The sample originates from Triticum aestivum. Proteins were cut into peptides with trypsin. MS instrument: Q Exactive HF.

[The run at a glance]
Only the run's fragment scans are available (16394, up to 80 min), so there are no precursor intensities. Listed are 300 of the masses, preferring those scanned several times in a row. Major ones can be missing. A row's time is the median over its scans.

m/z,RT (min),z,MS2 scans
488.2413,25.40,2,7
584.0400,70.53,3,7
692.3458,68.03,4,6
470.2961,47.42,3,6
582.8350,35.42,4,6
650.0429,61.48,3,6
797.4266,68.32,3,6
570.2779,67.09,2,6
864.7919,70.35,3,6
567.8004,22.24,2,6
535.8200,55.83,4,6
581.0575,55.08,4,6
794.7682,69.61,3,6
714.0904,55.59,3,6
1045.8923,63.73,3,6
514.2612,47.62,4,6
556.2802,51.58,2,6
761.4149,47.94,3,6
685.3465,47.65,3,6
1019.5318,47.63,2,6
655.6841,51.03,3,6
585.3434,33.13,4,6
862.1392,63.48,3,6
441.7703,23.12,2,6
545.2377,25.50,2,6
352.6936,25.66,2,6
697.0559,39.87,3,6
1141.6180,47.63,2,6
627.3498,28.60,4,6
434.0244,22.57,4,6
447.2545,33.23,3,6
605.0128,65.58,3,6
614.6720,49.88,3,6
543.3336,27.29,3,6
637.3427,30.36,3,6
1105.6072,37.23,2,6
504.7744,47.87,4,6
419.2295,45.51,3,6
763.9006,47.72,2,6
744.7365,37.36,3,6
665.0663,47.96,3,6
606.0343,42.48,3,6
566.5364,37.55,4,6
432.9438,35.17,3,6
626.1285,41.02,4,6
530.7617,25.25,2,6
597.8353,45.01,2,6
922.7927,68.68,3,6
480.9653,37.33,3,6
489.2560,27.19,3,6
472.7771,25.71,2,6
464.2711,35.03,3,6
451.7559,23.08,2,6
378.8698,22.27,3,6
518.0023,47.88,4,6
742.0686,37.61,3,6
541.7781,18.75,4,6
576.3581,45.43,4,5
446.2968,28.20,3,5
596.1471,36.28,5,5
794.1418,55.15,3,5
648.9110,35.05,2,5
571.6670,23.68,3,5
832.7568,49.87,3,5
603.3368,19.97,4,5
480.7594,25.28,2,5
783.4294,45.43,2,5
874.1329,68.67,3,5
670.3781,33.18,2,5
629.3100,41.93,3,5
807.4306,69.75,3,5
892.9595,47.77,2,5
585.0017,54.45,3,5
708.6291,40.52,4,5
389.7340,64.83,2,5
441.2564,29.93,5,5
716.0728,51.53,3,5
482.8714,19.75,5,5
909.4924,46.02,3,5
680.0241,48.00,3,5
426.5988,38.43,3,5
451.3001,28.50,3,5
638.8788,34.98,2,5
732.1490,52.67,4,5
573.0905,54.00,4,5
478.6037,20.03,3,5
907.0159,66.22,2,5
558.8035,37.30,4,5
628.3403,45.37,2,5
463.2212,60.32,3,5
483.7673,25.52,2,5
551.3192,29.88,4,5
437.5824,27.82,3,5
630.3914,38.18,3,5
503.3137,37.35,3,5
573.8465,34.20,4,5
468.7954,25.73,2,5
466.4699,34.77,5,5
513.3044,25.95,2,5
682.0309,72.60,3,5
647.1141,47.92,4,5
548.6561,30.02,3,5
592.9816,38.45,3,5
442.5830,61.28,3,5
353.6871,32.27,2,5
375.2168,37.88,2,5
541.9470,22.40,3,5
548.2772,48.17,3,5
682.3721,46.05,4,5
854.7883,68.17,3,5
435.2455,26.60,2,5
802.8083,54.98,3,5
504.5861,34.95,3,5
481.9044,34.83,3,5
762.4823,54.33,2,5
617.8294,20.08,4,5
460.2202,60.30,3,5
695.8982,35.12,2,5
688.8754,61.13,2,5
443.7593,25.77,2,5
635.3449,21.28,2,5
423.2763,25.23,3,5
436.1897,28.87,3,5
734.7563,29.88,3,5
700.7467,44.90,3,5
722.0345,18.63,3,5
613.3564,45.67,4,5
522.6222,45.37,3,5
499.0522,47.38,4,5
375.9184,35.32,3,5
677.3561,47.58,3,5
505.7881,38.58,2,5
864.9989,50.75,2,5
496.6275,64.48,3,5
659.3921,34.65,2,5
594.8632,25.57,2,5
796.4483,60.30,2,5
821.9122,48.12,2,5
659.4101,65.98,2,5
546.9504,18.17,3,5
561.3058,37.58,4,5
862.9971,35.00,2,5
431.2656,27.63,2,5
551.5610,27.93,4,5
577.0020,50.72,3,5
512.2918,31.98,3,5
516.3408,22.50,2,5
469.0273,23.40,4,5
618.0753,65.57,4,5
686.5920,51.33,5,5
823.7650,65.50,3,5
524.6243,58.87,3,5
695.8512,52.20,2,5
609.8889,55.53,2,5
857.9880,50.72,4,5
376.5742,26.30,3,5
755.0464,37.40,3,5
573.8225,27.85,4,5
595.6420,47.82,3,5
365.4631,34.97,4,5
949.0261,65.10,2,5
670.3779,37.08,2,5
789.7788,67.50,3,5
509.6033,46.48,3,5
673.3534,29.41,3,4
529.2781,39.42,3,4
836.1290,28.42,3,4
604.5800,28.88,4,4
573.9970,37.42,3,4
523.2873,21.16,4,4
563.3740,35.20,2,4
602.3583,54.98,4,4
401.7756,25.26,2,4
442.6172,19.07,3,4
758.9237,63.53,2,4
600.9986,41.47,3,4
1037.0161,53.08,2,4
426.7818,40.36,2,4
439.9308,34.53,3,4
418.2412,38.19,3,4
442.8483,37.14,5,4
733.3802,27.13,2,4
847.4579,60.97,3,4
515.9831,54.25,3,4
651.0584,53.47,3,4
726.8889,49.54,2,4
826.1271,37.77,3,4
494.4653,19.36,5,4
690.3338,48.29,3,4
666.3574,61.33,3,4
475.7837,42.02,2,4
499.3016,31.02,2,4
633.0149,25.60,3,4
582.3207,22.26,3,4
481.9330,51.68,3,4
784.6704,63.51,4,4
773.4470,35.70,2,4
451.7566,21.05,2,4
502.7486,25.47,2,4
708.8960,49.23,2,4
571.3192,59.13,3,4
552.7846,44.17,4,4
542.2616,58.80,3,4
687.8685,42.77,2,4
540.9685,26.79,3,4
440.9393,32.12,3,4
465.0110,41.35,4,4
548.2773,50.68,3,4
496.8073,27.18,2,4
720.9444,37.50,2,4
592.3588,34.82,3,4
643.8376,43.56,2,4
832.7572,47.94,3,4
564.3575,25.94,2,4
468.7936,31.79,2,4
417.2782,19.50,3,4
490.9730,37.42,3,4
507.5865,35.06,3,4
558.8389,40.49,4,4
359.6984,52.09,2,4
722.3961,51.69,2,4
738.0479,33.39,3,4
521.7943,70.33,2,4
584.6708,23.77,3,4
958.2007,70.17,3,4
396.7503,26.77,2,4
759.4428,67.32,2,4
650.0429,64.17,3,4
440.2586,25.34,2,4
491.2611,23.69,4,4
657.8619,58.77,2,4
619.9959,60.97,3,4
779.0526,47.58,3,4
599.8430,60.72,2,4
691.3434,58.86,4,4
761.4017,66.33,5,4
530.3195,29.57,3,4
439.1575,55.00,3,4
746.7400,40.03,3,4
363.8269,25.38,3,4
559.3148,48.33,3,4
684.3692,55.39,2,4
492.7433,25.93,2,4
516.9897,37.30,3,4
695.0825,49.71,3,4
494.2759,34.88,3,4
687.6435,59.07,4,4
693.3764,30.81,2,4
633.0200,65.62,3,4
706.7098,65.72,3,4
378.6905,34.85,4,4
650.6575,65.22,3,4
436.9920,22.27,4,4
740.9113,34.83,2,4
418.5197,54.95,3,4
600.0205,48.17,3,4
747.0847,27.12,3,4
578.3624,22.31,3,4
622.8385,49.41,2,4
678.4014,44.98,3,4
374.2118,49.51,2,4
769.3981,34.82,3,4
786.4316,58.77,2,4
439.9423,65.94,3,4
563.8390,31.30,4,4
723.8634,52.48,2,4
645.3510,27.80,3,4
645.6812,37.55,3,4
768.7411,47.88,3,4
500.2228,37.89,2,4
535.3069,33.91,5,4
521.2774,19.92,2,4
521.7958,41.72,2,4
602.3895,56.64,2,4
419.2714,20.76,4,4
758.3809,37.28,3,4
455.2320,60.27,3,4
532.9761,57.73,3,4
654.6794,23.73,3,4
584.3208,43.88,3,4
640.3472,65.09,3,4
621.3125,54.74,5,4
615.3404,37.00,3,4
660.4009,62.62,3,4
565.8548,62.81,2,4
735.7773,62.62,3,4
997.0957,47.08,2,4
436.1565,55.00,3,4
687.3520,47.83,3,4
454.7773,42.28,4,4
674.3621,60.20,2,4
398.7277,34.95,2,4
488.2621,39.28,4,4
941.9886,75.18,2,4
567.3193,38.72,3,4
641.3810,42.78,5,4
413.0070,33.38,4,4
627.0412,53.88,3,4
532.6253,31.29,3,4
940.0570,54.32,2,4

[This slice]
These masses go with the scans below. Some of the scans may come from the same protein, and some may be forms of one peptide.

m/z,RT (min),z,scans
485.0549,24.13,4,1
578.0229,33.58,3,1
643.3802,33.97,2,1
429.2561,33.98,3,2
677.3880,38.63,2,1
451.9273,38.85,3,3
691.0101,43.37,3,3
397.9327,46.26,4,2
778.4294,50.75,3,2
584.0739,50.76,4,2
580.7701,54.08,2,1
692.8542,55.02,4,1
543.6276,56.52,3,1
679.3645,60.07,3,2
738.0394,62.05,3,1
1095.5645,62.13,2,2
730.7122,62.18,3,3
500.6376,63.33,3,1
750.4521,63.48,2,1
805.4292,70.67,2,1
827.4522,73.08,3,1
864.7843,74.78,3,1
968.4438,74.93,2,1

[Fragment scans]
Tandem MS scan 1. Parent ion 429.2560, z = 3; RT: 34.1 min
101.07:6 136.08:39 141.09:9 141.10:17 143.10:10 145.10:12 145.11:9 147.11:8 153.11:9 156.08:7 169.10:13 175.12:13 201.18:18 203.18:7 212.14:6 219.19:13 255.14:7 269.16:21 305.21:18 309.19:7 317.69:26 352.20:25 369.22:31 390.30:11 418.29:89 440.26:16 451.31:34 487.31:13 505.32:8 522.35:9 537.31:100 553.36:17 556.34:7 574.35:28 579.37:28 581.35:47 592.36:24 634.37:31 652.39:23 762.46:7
Sequence: [iTRAQ8plex]-LYAPPAPPR
Probability correct: 99%
Source protein: 30S ribosomal protein S31, chloroplastic (LOC123161610, A0A3B6SL95)
Fragment ions:
y1+: 175.12
y3+: 369.22
y4+: 440.26
y5+: 537.31
y5++: 269.16
y6+: 634.37
y6++: 317.69
b1+: 418.29
b2+: 581.35
b3+: 652.39
y2-NH3+: 255.14
y3-NH3+: 352.20
a1+: 390.30
a2+: 553.36
internal AP-CO: 141.10
internal AP: 169.10
immonium Y: 136.08
intact tag: 305.21

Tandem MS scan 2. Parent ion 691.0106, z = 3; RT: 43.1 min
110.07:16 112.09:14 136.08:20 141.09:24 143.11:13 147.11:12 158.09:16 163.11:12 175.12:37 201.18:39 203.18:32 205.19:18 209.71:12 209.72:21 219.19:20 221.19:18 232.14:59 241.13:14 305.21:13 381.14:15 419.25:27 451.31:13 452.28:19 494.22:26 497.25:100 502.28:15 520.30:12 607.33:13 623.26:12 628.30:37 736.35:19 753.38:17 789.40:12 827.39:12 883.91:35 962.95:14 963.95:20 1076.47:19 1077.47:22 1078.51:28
Sequence: [iTRAQ8plex]-NTSINEDTRLELGC[Methylthio]R
Probability correct: 99%
Source protein: Thylakoid lumenal 17.4 kDa protein, chloroplastic (LOC123123318, A0A3B5YXD9)
Fragment ions:
y1+: 175.12
y3+: 381.14
y4+: 494.22
y5+: 623.26
y6+: 736.35
y8++: 497.25
b1+: 419.25
b2+: 520.30
b3+: 607.33
b11++: 789.40
y1-NH3+: 158.09
immonium R-NH3: 112.09
intact tag: 305.21

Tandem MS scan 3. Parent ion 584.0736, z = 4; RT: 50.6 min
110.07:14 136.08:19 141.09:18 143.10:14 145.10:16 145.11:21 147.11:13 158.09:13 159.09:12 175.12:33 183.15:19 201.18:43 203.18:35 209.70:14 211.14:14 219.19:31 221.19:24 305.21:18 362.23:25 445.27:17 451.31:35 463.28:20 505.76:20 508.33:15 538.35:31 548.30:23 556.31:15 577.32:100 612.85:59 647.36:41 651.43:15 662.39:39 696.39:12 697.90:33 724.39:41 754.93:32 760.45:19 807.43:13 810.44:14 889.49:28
Sequence: [iTRAQ8plex]-GTNFTNAVIDRANFGK[iTRAQ8plex]
Probability correct: 99%
Source protein: Thylakoid lumenal 17.4 kDa protein, chloroplastic (LOC123123318, A0A3B5YXD9)
Fragment ions:
y1+: 451.31
y2+: 508.33
y7++: 556.31
y8++: 612.85
y9++: 662.39
y10++: 697.90
y11++: 754.93
b1+: 362.23
b2+: 463.28
b3+: 577.32
b4+: 724.39
b2-H2O+: 445.27
b5-H2O+: 807.43
a4+: 696.39
intact tag: 305.21

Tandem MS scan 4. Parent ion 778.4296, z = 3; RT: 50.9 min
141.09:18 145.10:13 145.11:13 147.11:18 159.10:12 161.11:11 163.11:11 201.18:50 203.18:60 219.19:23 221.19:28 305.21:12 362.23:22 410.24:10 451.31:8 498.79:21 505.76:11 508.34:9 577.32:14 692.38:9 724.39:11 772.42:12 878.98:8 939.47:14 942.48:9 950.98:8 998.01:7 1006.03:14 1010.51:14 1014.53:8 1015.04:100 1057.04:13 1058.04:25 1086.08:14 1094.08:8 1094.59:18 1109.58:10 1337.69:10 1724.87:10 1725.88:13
Same neutral mass as scan 3, in a different charge state and at about the same time. Recurring here: that scan's b1+, b3+, b4+, y1+ and y2+.
Sequence: [iTRAQ8plex]-GTNFTNAVIDRANFGK[iTRAQ8plex]
Probability correct: 99%
Source protein: Thylakoid lumenal 17.4 kDa protein, chloroplastic (LOC123123318, A0A3B5YXD9)
Fragment ions:
y1+: 451.31
y2+: 508.34
y6++: 498.79
y13++: 878.98
b1+: 362.23
b3+: 577.32
b4+: 724.39
b6+: 939.47
b7+: 1010.51
b8+: 1109.58
b10+: 1337.69
y7-NH3+: 1094.59
precursor-H2O+++: 772.42
intact tag: 305.21

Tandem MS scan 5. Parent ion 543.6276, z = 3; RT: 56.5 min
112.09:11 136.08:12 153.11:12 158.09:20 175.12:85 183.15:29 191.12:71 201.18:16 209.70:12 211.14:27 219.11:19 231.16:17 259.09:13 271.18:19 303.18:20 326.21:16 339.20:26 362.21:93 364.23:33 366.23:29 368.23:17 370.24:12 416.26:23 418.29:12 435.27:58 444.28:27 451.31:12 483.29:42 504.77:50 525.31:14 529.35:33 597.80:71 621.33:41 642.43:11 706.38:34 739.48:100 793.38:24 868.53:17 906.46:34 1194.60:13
Sequence: [iTRAQ8plex]-RFDLGDADFLR
Probability correct: 99%
Source protein: 1,4-alpha-glucan branching enzyme (LOC123045387, A0A3B6C715)
Fragment ions:
y1+: 175.12
y3+: 435.27
y5+: 621.33
y7+: 793.38
y8+: 906.46
b1++: 231.16
b3++: 362.21
b6++: 504.77
b8+: 1194.60
b8++: 597.80
y1-NH3+: 158.09
y2-NH3+: 271.18
b3-NH3+: 706.38
immonium R-NH3: 112.09

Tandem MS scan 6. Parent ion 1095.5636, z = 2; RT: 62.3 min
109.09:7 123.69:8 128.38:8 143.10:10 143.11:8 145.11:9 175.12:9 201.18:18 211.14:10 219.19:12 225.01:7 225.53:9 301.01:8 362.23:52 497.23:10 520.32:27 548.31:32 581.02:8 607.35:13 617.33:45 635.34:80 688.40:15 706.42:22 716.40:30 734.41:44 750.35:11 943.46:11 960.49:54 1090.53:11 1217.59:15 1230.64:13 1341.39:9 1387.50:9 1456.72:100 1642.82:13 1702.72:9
Sequence: [iTRAQ8plex]-GWSVPAAGAEPLNTWSSR
Probability correct: 90%
Source protein: Early salt-stress induced 2-2 (Esi2, F1DPS1)
Fragment ions:
y1+: 175.12
y6+: 750.35
y8+: 960.49
y11+: 1217.59
y14+: 1456.72
y16+: 1642.82
b1+: 362.23
b2+: 548.31
b3+: 635.34
b4+: 734.41
b10+: 1230.64
y8-NH3+: 943.46
b3-H2O+: 617.33
b4-H2O+: 716.40
a2+: 520.32
a3+: 607.35
a4+: 706.42
internal PL: 211.14
internal PAAGAE: 497.23

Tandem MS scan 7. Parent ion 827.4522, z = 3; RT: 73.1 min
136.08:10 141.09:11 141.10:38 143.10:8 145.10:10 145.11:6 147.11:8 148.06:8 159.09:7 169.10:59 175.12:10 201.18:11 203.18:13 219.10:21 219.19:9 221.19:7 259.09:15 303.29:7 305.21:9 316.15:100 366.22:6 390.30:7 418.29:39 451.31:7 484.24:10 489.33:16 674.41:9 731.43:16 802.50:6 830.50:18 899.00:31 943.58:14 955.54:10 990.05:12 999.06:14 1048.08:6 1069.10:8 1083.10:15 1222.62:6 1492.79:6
Sequence: [iTRAQ8plex]-LAGQGVLPVWRAEDLSPAPAE
Probability correct: 99%
Source protein: Uncharacterized protein (CFC21_016074, A0A9R1DXL4)
Fragment ions:
y1+: 148.06
y2+: 219.10
y3+: 316.15
y5+: 484.24
b1+: 418.29
b2+: 489.33
b4+: 674.41
b5+: 731.43
b6+: 830.50
b7+: 943.58
b14++: 899.00
b15++: 955.54
b16++: 999.06
b18++: 1083.10
b16-H2O++: 990.05
a1+: 390.30
a6+: 802.50
internal PA-CO: 141.10
internal PA: 169.10
immonium W: 159.09

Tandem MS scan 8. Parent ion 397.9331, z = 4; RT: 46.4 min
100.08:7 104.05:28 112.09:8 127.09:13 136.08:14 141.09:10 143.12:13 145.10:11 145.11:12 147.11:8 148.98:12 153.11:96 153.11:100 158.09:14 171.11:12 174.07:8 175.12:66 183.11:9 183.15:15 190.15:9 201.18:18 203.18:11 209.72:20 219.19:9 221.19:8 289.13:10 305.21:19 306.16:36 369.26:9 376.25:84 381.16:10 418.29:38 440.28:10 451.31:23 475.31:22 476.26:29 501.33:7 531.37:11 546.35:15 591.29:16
Sequence: no confident match

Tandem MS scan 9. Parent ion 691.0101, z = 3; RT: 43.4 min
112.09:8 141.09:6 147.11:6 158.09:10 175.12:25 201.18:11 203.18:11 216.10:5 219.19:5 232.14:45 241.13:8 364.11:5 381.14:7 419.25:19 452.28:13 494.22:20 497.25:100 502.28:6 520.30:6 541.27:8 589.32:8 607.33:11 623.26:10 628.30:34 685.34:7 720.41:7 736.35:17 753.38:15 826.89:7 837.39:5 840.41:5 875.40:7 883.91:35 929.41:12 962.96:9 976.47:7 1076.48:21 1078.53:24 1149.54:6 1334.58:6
The same precursor as scan 2 and at about the same time. Recurring here: that scan's b2+, b3+, y1+, y3+, y4+, y5+, y6+ and y8++.
Sequence: [iTRAQ8plex]-NTSINEDTRLELGC[Methylthio]R
Probability correct: 99%
Source protein: Thylakoid lumenal 17.4 kDa protein, chloroplastic (LOC123123318, A0A3B5YXD9)
Fragment ions:
y1+: 175.12
y3+: 381.14
y4+: 494.22
y5+: 623.26
y6+: 736.35
y8++: 497.25
y14++: 826.89
b1+: 419.25
b2+: 520.30
b3+: 607.33
b4+: 720.41
b7+: 1078.53
y1-NH3+: 158.09
y3-NH3+: 364.11
y8-NH3+: 976.47
y11-NH3+: 1334.58
b3-H2O+: 589.32
precursor-NH3+++: 685.34
immonium R-NH3: 112.09

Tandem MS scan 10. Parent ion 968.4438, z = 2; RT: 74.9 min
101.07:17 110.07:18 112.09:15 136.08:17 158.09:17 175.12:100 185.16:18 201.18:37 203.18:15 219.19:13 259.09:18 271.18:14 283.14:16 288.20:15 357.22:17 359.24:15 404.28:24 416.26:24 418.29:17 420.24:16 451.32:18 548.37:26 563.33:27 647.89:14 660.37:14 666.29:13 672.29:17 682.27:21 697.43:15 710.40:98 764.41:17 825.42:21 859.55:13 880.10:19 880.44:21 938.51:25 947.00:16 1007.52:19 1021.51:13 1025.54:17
Sequence: not identified

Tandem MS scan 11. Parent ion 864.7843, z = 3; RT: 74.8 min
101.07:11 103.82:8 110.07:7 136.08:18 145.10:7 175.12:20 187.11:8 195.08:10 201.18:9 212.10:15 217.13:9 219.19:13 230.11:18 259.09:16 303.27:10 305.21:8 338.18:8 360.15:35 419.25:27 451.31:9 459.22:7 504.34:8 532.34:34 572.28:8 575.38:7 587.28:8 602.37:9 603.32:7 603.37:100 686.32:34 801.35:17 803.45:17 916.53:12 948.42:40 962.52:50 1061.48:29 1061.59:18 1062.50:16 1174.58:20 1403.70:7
Sequence: [iTRAQ8plex]-NLAPFDVQTQLLFDNAYYR
Probability correct: 99%
Source protein: Peroxidase (CFC21_091210, A0A9R1MST0)
Fragment ions:
y1+: 175.12
y2+: 338.18
y4+: 572.28
y5+: 686.32
y6+: 801.35
y7+: 948.42
y9+: 1174.58
y11+: 1403.70
b1+: 419.25
b2+: 532.34
b3+: 603.37
b6+: 962.52
b7+: 1061.59
a2+: 504.34
a3+: 575.38
internal QT-H2O: 212.10
internal QT: 230.11
internal PFD: 360.15
internal PFDV: 459.22
internal PFDVQ: 587.28
immonium Q: 101.07
immonium Y: 136.08

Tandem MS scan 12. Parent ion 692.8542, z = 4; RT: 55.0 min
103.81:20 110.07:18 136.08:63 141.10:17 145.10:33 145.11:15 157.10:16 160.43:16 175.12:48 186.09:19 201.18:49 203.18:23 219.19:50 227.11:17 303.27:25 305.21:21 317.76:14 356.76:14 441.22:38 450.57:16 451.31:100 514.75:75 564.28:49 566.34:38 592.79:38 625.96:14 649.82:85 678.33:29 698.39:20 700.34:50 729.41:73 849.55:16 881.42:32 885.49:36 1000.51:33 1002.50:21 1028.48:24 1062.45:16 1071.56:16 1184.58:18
Sequence: [iTRAQ8plex]-RC[Methylthio]EAAFVGNTIGQAN[Deamidated]GVYDK[iTRAQ8plex]
Probability correct: 90%
Source protein: Thylakoid lumenal 17.4 kDa protein, chloroplastic (LOC123123318, A0A3B5YXD9)
Fragment ions:
y1+: 451.31
y2+: 566.34
y3+: 729.41
y5+: 885.49
y6+: 1000.51
y7+: 1071.56
b5+: 881.42
b5++: 441.22
b6+: 1028.48
b6++: 514.75
b7++: 564.28
b8+: 1184.58
b8++: 592.79
b9++: 649.82
b10++: 700.34
internal VG: 157.10
internal GQ: 186.09
immonium Y: 136.08
intact tag: 305.21

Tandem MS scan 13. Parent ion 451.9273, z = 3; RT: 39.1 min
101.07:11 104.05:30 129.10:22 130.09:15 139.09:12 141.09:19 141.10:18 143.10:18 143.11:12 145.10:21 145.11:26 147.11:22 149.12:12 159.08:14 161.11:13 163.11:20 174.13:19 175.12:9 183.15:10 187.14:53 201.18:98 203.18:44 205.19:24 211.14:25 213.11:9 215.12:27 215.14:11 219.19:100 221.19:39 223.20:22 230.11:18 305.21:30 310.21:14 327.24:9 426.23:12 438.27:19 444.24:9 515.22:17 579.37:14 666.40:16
Sequence: TLSAALMSGAK[iTRAQ8plex]
Probability correct: 75%
Source protein: Thylakoid lumenal 17.4 kDa protein, chloroplastic (LOC123123318, A0A3B5YXD9), if the peptide is right
Fragment ions:
y3+: 579.37
y4+: 666.40
b2+: 215.14
b5+: 444.24
b5-H2O+: 426.23
a2+: 187.14
immonium M: 104.05

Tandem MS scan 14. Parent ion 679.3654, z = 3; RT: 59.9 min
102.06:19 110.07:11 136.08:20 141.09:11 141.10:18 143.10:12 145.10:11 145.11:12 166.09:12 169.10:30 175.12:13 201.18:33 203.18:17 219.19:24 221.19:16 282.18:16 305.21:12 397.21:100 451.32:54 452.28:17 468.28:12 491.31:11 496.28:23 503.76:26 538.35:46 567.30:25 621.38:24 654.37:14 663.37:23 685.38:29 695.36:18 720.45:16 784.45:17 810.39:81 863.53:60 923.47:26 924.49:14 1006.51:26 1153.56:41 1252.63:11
Sequence: [iTRAQ8plex]-FDGADLTEVVM[Oxidation]SK[iTRAQ8plex]
Probability correct: 99%
Source protein: Thylakoid lumenal 17.4 kDa protein, chloroplastic (LOC123123318, A0A3B5YXD9)
Fragment ions:
y1+: 451.32
y2+: 538.35
y3+: 685.38
y4+: 784.45
b1+: 452.28
b2+: 567.30
b4+: 695.36
b5+: 810.39
b6+: 923.47
b8+: 1153.56
b9+: 1252.63
y3-CH4SO+: 621.38
y4-CH4SO+: 720.45
b7-H2O+: 1006.51
immonium E: 102.06
intact tag: 305.21

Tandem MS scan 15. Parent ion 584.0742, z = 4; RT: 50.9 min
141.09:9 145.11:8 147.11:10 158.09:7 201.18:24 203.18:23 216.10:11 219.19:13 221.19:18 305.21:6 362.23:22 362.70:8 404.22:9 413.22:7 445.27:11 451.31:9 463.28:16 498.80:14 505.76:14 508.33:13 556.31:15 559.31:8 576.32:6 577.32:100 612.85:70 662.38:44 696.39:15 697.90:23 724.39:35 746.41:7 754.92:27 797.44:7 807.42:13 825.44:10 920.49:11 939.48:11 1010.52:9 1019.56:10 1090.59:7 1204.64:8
Same neutral mass as scan 4, at another charge and at about the same time. Shared peaks include that scan's b1+, b3+, b4+, b6+, b7+, y1+, y2+ and y6++.
Sequence: [iTRAQ8plex]-GTNFTNAVIDRANFGK[iTRAQ8plex]
Probability correct: 99%
Source protein: Thylakoid lumenal 17.4 kDa protein, chloroplastic (LOC123123318, A0A3B5YXD9)
Fragment ions:
y1+: 451.31
y2+: 508.33
y6++: 498.80
y7++: 556.31
y8++: 612.85
y9++: 662.38
y10++: 697.90
y11++: 754.92
b1+: 362.23
b2+: 463.28
b3+: 577.32
b4+: 724.39
b5+: 825.44
b6+: 939.48
b7+: 1010.52
y11-NH3++: 746.41
b2-H2O+: 445.27
b3-H2O+: 559.31
b5-H2O+: 807.42
a4+: 696.39
a5+: 797.44
internal TN: 216.10

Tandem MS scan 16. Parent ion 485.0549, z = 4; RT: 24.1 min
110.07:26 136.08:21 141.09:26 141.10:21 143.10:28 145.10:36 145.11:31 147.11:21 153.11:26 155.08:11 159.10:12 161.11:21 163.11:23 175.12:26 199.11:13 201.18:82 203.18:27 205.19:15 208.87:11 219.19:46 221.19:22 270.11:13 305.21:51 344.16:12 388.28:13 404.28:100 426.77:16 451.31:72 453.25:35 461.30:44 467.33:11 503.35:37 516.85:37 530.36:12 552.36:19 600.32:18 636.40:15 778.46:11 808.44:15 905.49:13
Sequence: [iTRAQ8plex]-VVPK[iTRAQ8plex]PGDGQK[iTRAQ8plex]
Probability correct: 85%
Source protein: 1,4-alpha-glucan branching enzyme (LOC123045387, A0A3B6C715)
Fragment ions:
y1+: 451.31
y3+: 636.40
y5+: 808.44
y6+: 905.49
y6++: 453.25
b1+: 404.28
b2+: 503.35
b4++: 516.85
internal PGD: 270.11
intact tag: 305.21

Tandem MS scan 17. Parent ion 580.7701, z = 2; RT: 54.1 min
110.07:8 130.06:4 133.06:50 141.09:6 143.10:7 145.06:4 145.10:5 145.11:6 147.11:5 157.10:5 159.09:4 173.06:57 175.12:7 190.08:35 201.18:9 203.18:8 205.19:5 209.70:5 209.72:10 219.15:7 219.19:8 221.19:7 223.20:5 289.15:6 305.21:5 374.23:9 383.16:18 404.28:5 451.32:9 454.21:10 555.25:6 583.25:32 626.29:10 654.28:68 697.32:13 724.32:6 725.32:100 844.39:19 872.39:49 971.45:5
Sequence: [iTRAQ8plex]-C[Methylthio]EAAFVGN
Probability correct: 99%
Source protein: Thylakoid lumenal 17.4 kDa protein, chloroplastic (LOC123123318, A0A3B5YXD9)
Fragment ions:
y1+: 133.06
y2+: 190.08
y3+: 289.15
b1+: 454.21
b2+: 583.25
b3+: 654.28
b4+: 725.32
b5+: 872.39
b6+: 971.45
y2-NH3+: 173.06
a2+: 555.25
a3+: 626.29
a4+: 697.32
a5+: 844.39
internal VG: 157.10
intact tag: 305.21

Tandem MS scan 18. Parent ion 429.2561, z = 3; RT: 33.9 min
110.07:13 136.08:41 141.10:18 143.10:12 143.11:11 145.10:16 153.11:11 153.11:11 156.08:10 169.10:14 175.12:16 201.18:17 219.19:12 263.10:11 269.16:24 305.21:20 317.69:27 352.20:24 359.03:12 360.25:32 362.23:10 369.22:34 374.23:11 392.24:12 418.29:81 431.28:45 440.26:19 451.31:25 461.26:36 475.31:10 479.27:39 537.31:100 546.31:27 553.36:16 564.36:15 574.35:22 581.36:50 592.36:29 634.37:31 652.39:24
The same precursor as scan 1 and at about the same time. Recurring here: scan 1's b3+, y1+, y3+, y4+, y5+, y5++, y6+ and y6++.
Sequence: [iTRAQ8plex]-LYAPPAPPR
Probability correct: 99%
Source protein: 30S ribosomal protein S31, chloroplastic (LOC123161610, A0A3B6SL95)
Fragment ions:
y1+: 175.12
y3+: 369.22
y4+: 440.26
y5+: 537.31
y5++: 269.16
y6+: 634.37
y6++: 317.69
b1+: 418.29
b2+: 581.36
b3+: 652.39
y3-NH3+: 352.20
a2+: 553.36
internal AP-CO: 141.10
internal AP: 169.10
immonium Y: 136.08
intact tag: 305.21

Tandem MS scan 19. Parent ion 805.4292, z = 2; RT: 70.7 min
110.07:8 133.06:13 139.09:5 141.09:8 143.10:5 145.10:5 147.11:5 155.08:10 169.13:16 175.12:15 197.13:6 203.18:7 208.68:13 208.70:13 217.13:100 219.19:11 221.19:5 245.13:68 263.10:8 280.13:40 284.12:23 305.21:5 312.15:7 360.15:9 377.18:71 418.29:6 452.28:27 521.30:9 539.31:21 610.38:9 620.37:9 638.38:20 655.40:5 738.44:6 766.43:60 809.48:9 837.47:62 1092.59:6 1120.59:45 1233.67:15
Sequence: [iTRAQ8plex]-FSVQAPGEIPFN
Probability correct: 99%
Source protein: 1,4-alpha-glucan branching enzyme (LOC123045387, A0A3B6C715)
Fragment ions:
y1+: 133.06
y2+: 280.13
y3+: 377.18
b1+: 452.28
b2+: 539.31
b3+: 638.38
b4+: 766.43
b5+: 837.47
b8+: 1120.59
b9+: 1233.67
y2-NH3+: 263.10
y3-NH3+: 360.15
b2-H2O+: 521.30
b3-H2O+: 620.37
a3+: 610.38
a4+: 738.44
a5+: 809.48
internal PG: 155.08
internal PF-CO: 217.13
internal PF: 245.13
internal PGE: 284.12
intact tag: 305.21

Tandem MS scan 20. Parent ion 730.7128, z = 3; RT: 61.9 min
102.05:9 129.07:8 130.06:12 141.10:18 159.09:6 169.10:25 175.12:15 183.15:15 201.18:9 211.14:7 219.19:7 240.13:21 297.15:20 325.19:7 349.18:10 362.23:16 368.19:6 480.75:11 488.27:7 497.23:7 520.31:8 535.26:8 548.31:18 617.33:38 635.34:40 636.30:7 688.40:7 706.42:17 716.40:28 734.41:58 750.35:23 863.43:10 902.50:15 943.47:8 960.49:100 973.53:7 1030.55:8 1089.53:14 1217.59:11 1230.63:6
The same neutral mass as scan 6, at another charge and at about the same time. The peaks in common include that scan's b2+, b3+, b4+, b10+, y1+, y6+, y8+ and y11+.
Sequence: [iTRAQ8plex]-GWSVPAAGAEPLNTWSSR
Probability correct: 99%
Source protein: Early salt-stress induced 2-2 (Esi2, F1DPS1)
Fragment ions:
y1+: 175.12
y3+: 349.18
y4+: 535.26
y5+: 636.30
y6+: 750.35
y7+: 863.43
y8+: 960.49
y8++: 480.75
y9+: 1089.53
y11+: 1217.59
b1+: 362.23
b2+: 548.31
b3+: 635.34
b4+: 734.41
b6+: 902.50
b7+: 973.53
b8+: 1030.55
b10+: 1230.63
b3-H2O+: 617.33
b4-H2O+: 716.40
a2+: 520.31
a4+: 706.42
internal AG: 129.07
internal PA-CO: 141.10
internal PA: 169.10
internal PL-CO: 183.15
internal PL: 211.14
internal PAA: 240.13
internal PAAG: 297.15
internal PLN: 325.19
internal PAAGA: 368.19
internal PAAGAE: 497.23
immonium E: 102.05
immonium W: 159.09

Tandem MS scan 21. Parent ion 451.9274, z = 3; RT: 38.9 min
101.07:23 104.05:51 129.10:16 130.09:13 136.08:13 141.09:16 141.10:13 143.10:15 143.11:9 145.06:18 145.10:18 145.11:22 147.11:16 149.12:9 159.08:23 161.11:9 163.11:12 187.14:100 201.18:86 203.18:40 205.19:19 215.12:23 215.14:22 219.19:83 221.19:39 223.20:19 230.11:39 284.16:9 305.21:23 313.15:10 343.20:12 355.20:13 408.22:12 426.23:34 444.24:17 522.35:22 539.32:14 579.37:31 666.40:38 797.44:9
Sequence: TLSAALMSGAK[iTRAQ8plex]
Probability correct: 99%
Source protein: Thylakoid lumenal 17.4 kDa protein, chloroplastic (LOC123123318, A0A3B5YXD9)
Fragment ions:
y2+: 522.35
y3+: 579.37
y4+: 666.40
y5+: 797.44
b2+: 215.14
b5+: 444.24
b3-H2O+: 284.16
b4-H2O+: 355.20
b5-H2O+: 426.23
b6-H2O+: 539.32
a2+: 187.14
internal SAA: 230.11
internal LSAA: 343.20
immonium M: 104.05
intact tag: 305.21

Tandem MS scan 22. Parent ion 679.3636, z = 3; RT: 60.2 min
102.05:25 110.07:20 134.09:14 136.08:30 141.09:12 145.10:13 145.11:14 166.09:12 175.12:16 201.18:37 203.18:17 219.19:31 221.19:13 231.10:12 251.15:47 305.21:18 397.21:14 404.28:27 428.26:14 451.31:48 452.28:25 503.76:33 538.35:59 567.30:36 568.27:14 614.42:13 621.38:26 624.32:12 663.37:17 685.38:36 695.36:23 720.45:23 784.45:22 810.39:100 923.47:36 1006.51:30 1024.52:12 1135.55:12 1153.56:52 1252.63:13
Same precursor as scan 14 and at about the same time. Recurring here: that scan's b5+, b6+, b8+, b9+, y1+, y2+, y3+ and y4+.
Sequence: [iTRAQ8plex]-FDGADLTEVVM[Oxidation]SK[iTRAQ8plex]
Probability correct: 99%
Source protein: Thylakoid lumenal 17.4 kDa protein, chloroplastic (LOC123123318, A0A3B5YXD9)
Fragment ions:
y1+: 451.31
y2+: 538.35
y3+: 685.38
y4+: 784.45
b1+: 452.28
b2+: 567.30
b3+: 624.32
b4+: 695.36
b5+: 810.39
b6+: 923.47
b7+: 1024.52
b8+: 1153.56
b9+: 1252.63
y3-CH4SO+: 621.38
y4-CH4SO+: 720.45
b7-H2O+: 1006.51
b8-H2O+: 1135.55
internal TE: 231.10
immonium E: 102.05
intact tag: 305.21

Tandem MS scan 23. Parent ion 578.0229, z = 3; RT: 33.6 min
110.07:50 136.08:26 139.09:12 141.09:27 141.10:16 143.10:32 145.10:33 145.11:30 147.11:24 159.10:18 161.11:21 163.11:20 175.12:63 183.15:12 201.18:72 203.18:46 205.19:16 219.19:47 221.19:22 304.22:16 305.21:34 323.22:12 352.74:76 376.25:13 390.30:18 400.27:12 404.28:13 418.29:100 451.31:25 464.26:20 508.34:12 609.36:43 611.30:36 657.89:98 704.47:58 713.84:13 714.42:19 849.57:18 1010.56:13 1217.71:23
Sequence: [iTRAQ8plex]-LPPLSTDPK[iTRAQ8plex]R
Probability correct: 90%
Source protein: Thylakoid lumenal 17.4 kDa protein, chloroplastic (LOC123123318, A0A3B5YXD9)
Fragment ions:
y1+: 175.12
y3+: 704.47
y3++: 352.74
y8+: 1217.71
y8++: 609.36
y9++: 657.89
b1+: 418.29
a1+: 390.30
internal PPLSTD: 611.30
intact tag: 305.21

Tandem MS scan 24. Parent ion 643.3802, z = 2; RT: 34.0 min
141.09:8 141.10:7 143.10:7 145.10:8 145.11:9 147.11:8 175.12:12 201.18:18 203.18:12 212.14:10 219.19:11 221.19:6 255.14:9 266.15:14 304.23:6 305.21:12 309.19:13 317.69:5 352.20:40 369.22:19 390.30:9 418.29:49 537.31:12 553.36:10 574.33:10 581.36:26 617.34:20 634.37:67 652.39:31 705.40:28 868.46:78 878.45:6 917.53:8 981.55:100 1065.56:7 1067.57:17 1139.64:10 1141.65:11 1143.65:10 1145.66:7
The same neutral mass as scan 1, in a different charge state and at about the same time. Recurring here: that scan's b1+, b2+, b3+, y1+, y3+, y5+, y6+ and y6++.
Sequence: [iTRAQ8plex]-LYAPPAPPR
Probability correct: 99%
Source protein: 30S ribosomal protein S31, chloroplastic (LOC123161610, A0A3B6SL95)
Fragment ions:
y1+: 175.12
y3+: 369.22
y5+: 537.31
y6+: 634.37
y6++: 317.69
y7+: 705.40
y8+: 868.46
b1+: 418.29
b2+: 581.36
b3+: 652.39
b6+: 917.53
y2-NH3+: 255.14
y3-NH3+: 352.20
y6-NH3+: 617.34
a1+: 390.30
a2+: 553.36
internal APP: 266.15

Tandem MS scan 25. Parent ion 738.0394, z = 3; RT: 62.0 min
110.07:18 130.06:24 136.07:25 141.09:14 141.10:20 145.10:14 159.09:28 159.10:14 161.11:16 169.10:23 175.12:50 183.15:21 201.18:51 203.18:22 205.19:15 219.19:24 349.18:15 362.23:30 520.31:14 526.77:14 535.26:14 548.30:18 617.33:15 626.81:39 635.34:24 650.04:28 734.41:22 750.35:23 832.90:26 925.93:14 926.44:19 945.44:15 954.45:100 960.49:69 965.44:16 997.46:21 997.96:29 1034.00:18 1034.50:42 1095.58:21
Compared with scan 20, this peptide measures about 21.98 Da heavier. Shared peaks include that scan's b2+, b3+, b4+, y1+, y3+, y4+, y6+ and y8+.
Sequence: [iTRAQ8plex]-GWSVPAAGAEPLNTWSSR with a sodium ion in place of a proton (+21.982 Da) (unlocalised)
Probability correct: 90%
Source protein: Early salt-stress induced 2-2 (Esi2, F1DPS1)
Fragment ions:
y1+: 175.12
y3+: 349.18
y4+: 535.26
y6+: 750.35
y8+: 960.49
y16++: 832.90
y17++: 925.93
b1+: 362.23
b2+: 548.30
b3+: 635.34
b4+: 734.41
b3-H2O+: 617.33
a2+: 520.31
immonium W: 159.09
y17++ isotope: 926.44

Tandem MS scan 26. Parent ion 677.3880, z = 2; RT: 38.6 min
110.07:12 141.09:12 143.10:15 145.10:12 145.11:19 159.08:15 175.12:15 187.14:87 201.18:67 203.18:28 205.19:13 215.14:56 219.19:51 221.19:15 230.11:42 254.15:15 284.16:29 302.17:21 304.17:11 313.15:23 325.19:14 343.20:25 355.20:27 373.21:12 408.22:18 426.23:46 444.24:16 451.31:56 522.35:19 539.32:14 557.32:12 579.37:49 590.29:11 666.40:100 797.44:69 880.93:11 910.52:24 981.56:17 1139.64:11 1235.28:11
Same neutral mass as scan 21, in a different charge state and at about the same time. The peaks in common include scan 21's b2+, b5+, y2+, y3+, y4+ and y5+.
Sequence: TLSAALMSGAK[iTRAQ8plex]
Probability correct: 99%
Source protein: Thylakoid lumenal 17.4 kDa protein, chloroplastic (LOC123123318, A0A3B5YXD9)
Fragment ions:
y1+: 451.31
y2+: 522.35
y3+: 579.37
y4+: 666.40
y5+: 797.44
y6+: 910.52
y7+: 981.56
y9+: 1139.64
b2+: 215.14
b3+: 302.17
b4+: 373.21
b5+: 444.24
b6+: 557.32
b3-H2O+: 284.16
b4-H2O+: 355.20
b5-H2O+: 426.23
b6-H2O+: 539.32
a2+: 187.14
internal SA: 159.08
internal SAA: 230.11
internal LSAA: 343.20

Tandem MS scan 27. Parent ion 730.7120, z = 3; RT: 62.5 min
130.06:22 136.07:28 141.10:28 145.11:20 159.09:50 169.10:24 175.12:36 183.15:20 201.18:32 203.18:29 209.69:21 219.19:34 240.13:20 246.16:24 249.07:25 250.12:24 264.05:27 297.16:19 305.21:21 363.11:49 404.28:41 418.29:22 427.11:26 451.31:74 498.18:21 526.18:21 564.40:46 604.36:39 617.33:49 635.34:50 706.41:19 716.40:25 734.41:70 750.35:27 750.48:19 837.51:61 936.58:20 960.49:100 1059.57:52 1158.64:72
The same neutral mass as scan 6, in a different charge state and at about the same time. Shared peaks include that scan's b3+, b4+, y1+, y6+ and y8+.
Sequence: [iTRAQ8plex]-GWSVPAAGAEPLNTWSSR
Probability correct: 90%
Source protein: Early salt-stress induced 2-2 (Esi2, F1DPS1)
Fragment ions:
y1+: 175.12
y6+: 750.35
y8+: 960.49
b3+: 635.34
b4+: 734.41
b3-H2O+: 617.33
b4-H2O+: 716.40
a4+: 706.41
internal PAA: 240.13
internal PAAG: 297.16
immonium W: 159.09
intact tag: 305.21

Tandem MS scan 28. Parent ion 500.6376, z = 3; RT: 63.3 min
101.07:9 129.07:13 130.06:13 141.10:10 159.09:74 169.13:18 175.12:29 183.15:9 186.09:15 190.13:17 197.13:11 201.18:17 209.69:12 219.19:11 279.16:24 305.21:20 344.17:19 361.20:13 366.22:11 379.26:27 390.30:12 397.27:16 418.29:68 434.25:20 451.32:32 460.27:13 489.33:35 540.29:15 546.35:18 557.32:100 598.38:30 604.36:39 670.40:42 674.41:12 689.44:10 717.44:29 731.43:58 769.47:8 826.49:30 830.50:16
Compared with scan 7, the neutral mass is about 980.44 Da lighter. The peaks in common include scan 7's b1+, b2+, b4+, b5+ and b6+.
Sequence: [iTRAQ8plex]-LAGQGVLPVWR
Probability correct: 99%
Source protein: Uncharacterized protein (CFC21_016074, A0A9R1DXL4)
Fragment ions:
y1+: 175.12
y2+: 361.20
y3+: 460.27
y4+: 557.32
y4++: 279.16
y5+: 670.40
y6+: 769.47
y7+: 826.49
b1+: 418.29
b2+: 489.33
b3+: 546.35
b4+: 674.41
b5+: 731.43
b6+: 830.50
y2-NH3+: 344.17
y4-NH3+: 540.29
a1+: 390.30
internal AG: 129.07
internal PV-CO: 169.13
internal GQ: 186.09
internal PV: 197.13
immonium Q: 101.07
immonium W: 159.09
intact tag: 305.21

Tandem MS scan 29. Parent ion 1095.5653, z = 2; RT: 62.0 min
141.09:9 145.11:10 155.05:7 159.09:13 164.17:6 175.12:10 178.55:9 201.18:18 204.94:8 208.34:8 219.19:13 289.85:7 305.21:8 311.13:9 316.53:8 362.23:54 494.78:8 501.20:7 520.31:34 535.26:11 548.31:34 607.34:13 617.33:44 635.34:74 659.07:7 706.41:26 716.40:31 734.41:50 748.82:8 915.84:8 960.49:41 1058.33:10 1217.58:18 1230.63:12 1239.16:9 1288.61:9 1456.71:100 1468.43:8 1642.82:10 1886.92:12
The same neutral mass as scan 20, at another charge and at about the same time. Shared peaks include that scan's b2+, b3+, b4+, b10+, y1+, y4+, y8+ and y11+.
Sequence: [iTRAQ8plex]-GWSVPAAGAEPLNTWSSR
Probability correct: 99%
Source protein: Early salt-stress induced 2-2 (Esi2, F1DPS1)
Fragment ions:
y1+: 175.12
y4+: 535.26
y8+: 960.49
y11+: 1217.58
y12+: 1288.61
y14+: 1456.71
y16+: 1642.82
b1+: 362.23
b2+: 548.31
b3+: 635.34
b4+: 734.41
b10+: 1230.63
b3-H2O+: 617.33
b4-H2O+: 716.40
a2+: 520.31
a3+: 607.34
a4+: 706.41
immonium W: 159.09

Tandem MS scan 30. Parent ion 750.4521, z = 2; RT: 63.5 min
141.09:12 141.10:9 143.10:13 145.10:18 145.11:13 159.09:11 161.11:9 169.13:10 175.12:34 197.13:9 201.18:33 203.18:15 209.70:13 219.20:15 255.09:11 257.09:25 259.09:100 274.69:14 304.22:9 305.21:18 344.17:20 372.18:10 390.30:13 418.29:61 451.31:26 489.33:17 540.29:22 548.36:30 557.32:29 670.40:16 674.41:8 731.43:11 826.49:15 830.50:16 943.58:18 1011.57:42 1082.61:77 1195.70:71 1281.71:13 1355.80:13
The same neutral mass as scan 28, at another charge and at about the same time. Shared peaks include that scan's b2+, b4+, b5+, b6+, y1+, y4+, y5+ and y7+.
Sequence: [iTRAQ8plex]-LAGQGVLPVWR
Probability correct: 99%
Source protein: Uncharacterized protein (CFC21_016074, A0A9R1DXL4)
Fragment ions:
y1+: 175.12
y4+: 557.32
y5+: 670.40
y7+: 826.49
y9+: 1011.57
y10+: 1082.61
b1+: 418.29
b2+: 489.33
b4+: 674.41
b5+: 731.43
b6+: 830.50
b7+: 943.58
y2-NH3+: 344.17
y4-NH3+: 540.29
a1+: 390.30
internal PV-CO: 169.13
internal PV: 197.13
immonium W: 159.09
intact tag: 305.21

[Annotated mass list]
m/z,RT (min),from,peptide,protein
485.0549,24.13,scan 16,[iTRAQ8plex]-VVPK[iTRAQ8plex]PGDGQK[iTRAQ8plex],"1,4-alpha-glucan branching enzyme (A0A3B6C715)"
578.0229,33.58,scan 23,[iTRAQ8plex]-LPPLSTDPK[iTRAQ8plex]R,"Thylakoid lumenal 17.4 kDa protein, chloroplastic (A0A3B5YXD9)"
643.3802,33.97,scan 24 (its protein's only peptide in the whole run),[iTRAQ8plex]-LYAPPAPPR,"30S ribosomal protein S31, chloroplastic (A0A3B6SL95) (rests on one peptide)"
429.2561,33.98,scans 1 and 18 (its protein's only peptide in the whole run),[iTRAQ8plex]-LYAPPAPPR,"30S ribosomal protein S31, chloroplastic (A0A3B6SL95) (rests on one peptide)"
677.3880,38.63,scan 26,TLSAALMSGAK[iTRAQ8plex],"Thylakoid lumenal 17.4 kDa protein, chloroplastic (A0A3B5YXD9)"
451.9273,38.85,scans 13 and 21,TLSAALMSGAK[iTRAQ8plex],"Thylakoid lumenal 17.4 kDa protein, chloroplastic (A0A3B5YXD9)"
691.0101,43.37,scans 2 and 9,[iTRAQ8plex]-NTSINEDTRLELGC[Methylthio]R,"Thylakoid lumenal 17.4 kDa protein, chloroplastic (A0A3B5YXD9)"
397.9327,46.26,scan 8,unknown,-
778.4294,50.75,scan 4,[iTRAQ8plex]-GTNFTNAVIDRANFGK[iTRAQ8plex],"Thylakoid lumenal 17.4 kDa protein, chloroplastic (A0A3B5YXD9)"
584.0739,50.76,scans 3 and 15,[iTRAQ8plex]-GTNFTNAVIDRANFGK[iTRAQ8plex],"Thylakoid lumenal 17.4 kDa protein, chloroplastic (A0A3B5YXD9)"
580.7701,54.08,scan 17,[iTRAQ8plex]-C[Methylthio]EAAFVGN,"Thylakoid lumenal 17.4 kDa protein, chloroplastic (A0A3B5YXD9)"
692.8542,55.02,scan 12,[iTRAQ8plex]-RC[Methylthio]EAAFVGNTIGQAN[Deamidated]GVYDK[iTRAQ8plex],"Thylakoid lumenal 17.4 kDa protein, chloroplastic (A0A3B5YXD9)"
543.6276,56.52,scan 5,[iTRAQ8plex]-RFDLGDADFLR,"1,4-alpha-glucan branching enzyme (A0A3B6C715)"
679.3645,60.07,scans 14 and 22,[iTRAQ8plex]-FDGADLTEVVM[Oxidation]SK[iTRAQ8plex],"Thylakoid lumenal 17.4 kDa protein, chloroplastic (A0A3B5YXD9)"
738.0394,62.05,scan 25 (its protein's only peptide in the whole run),"[iTRAQ8plex]-GWSVPAAGAEPLNTWSSR, carrying a sodium ion in place of a proton (+21.982 Da) at an undetermined site",Esi2 (rests on one peptide)
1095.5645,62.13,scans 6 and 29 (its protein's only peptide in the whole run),[iTRAQ8plex]-GWSVPAAGAEPLNTWSSR,Esi2 (rests on one peptide)
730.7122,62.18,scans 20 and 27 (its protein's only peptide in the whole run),[iTRAQ8plex]-GWSVPAAGAEPLNTWSSR,Esi2 (rests on one peptide)
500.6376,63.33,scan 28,[iTRAQ8plex]-LAGQGVLPVWR,Uncharacterized protein (A0A9R1DXL4)
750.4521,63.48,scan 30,[iTRAQ8plex]-LAGQGVLPVWR,Uncharacterized protein (A0A9R1DXL4)
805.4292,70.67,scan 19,[iTRAQ8plex]-FSVQAPGEIPFN,"1,4-alpha-glucan branching enzyme (A0A3B6C715)"
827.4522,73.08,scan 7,[iTRAQ8plex]-LAGQGVLPVWRAEDLSPAPAE,Uncharacterized protein (A0A9R1DXL4)
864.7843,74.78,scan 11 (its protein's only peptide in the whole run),[iTRAQ8plex]-NLAPFDVQTQLLFDNAYYR,Peroxidase (A0A9R1MST0) (rests on one peptide)
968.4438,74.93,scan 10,unknown,-

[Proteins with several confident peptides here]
- Scans 2, 3, 4, 9, 12, 14, 15, 17, 21, 22, 23 and 26: 7 peptides of Thylakoid lumenal 17.4 kDa protein, chloroplastic (LOC123123318, A0A3B5YXD9). These scans cover residues 74-102, 122-145, 155-170 and 214-228 of its 228 residues. Scan 13 may belong here too.
- Scans 5, 16 and 19: 3 peptides of 1,4-alpha-glucan branching enzyme (LOC123045387, A0A3B6C715). These scans cover residues 135-144, 275-286 and 695-705 of its 828 residues.
- Scans 7, 28 and 30: 2 peptides of Uncharacterized protein (CFC21_016074, A0A9R1DXL4). These scans cover residues 202-222 of its 222 residues.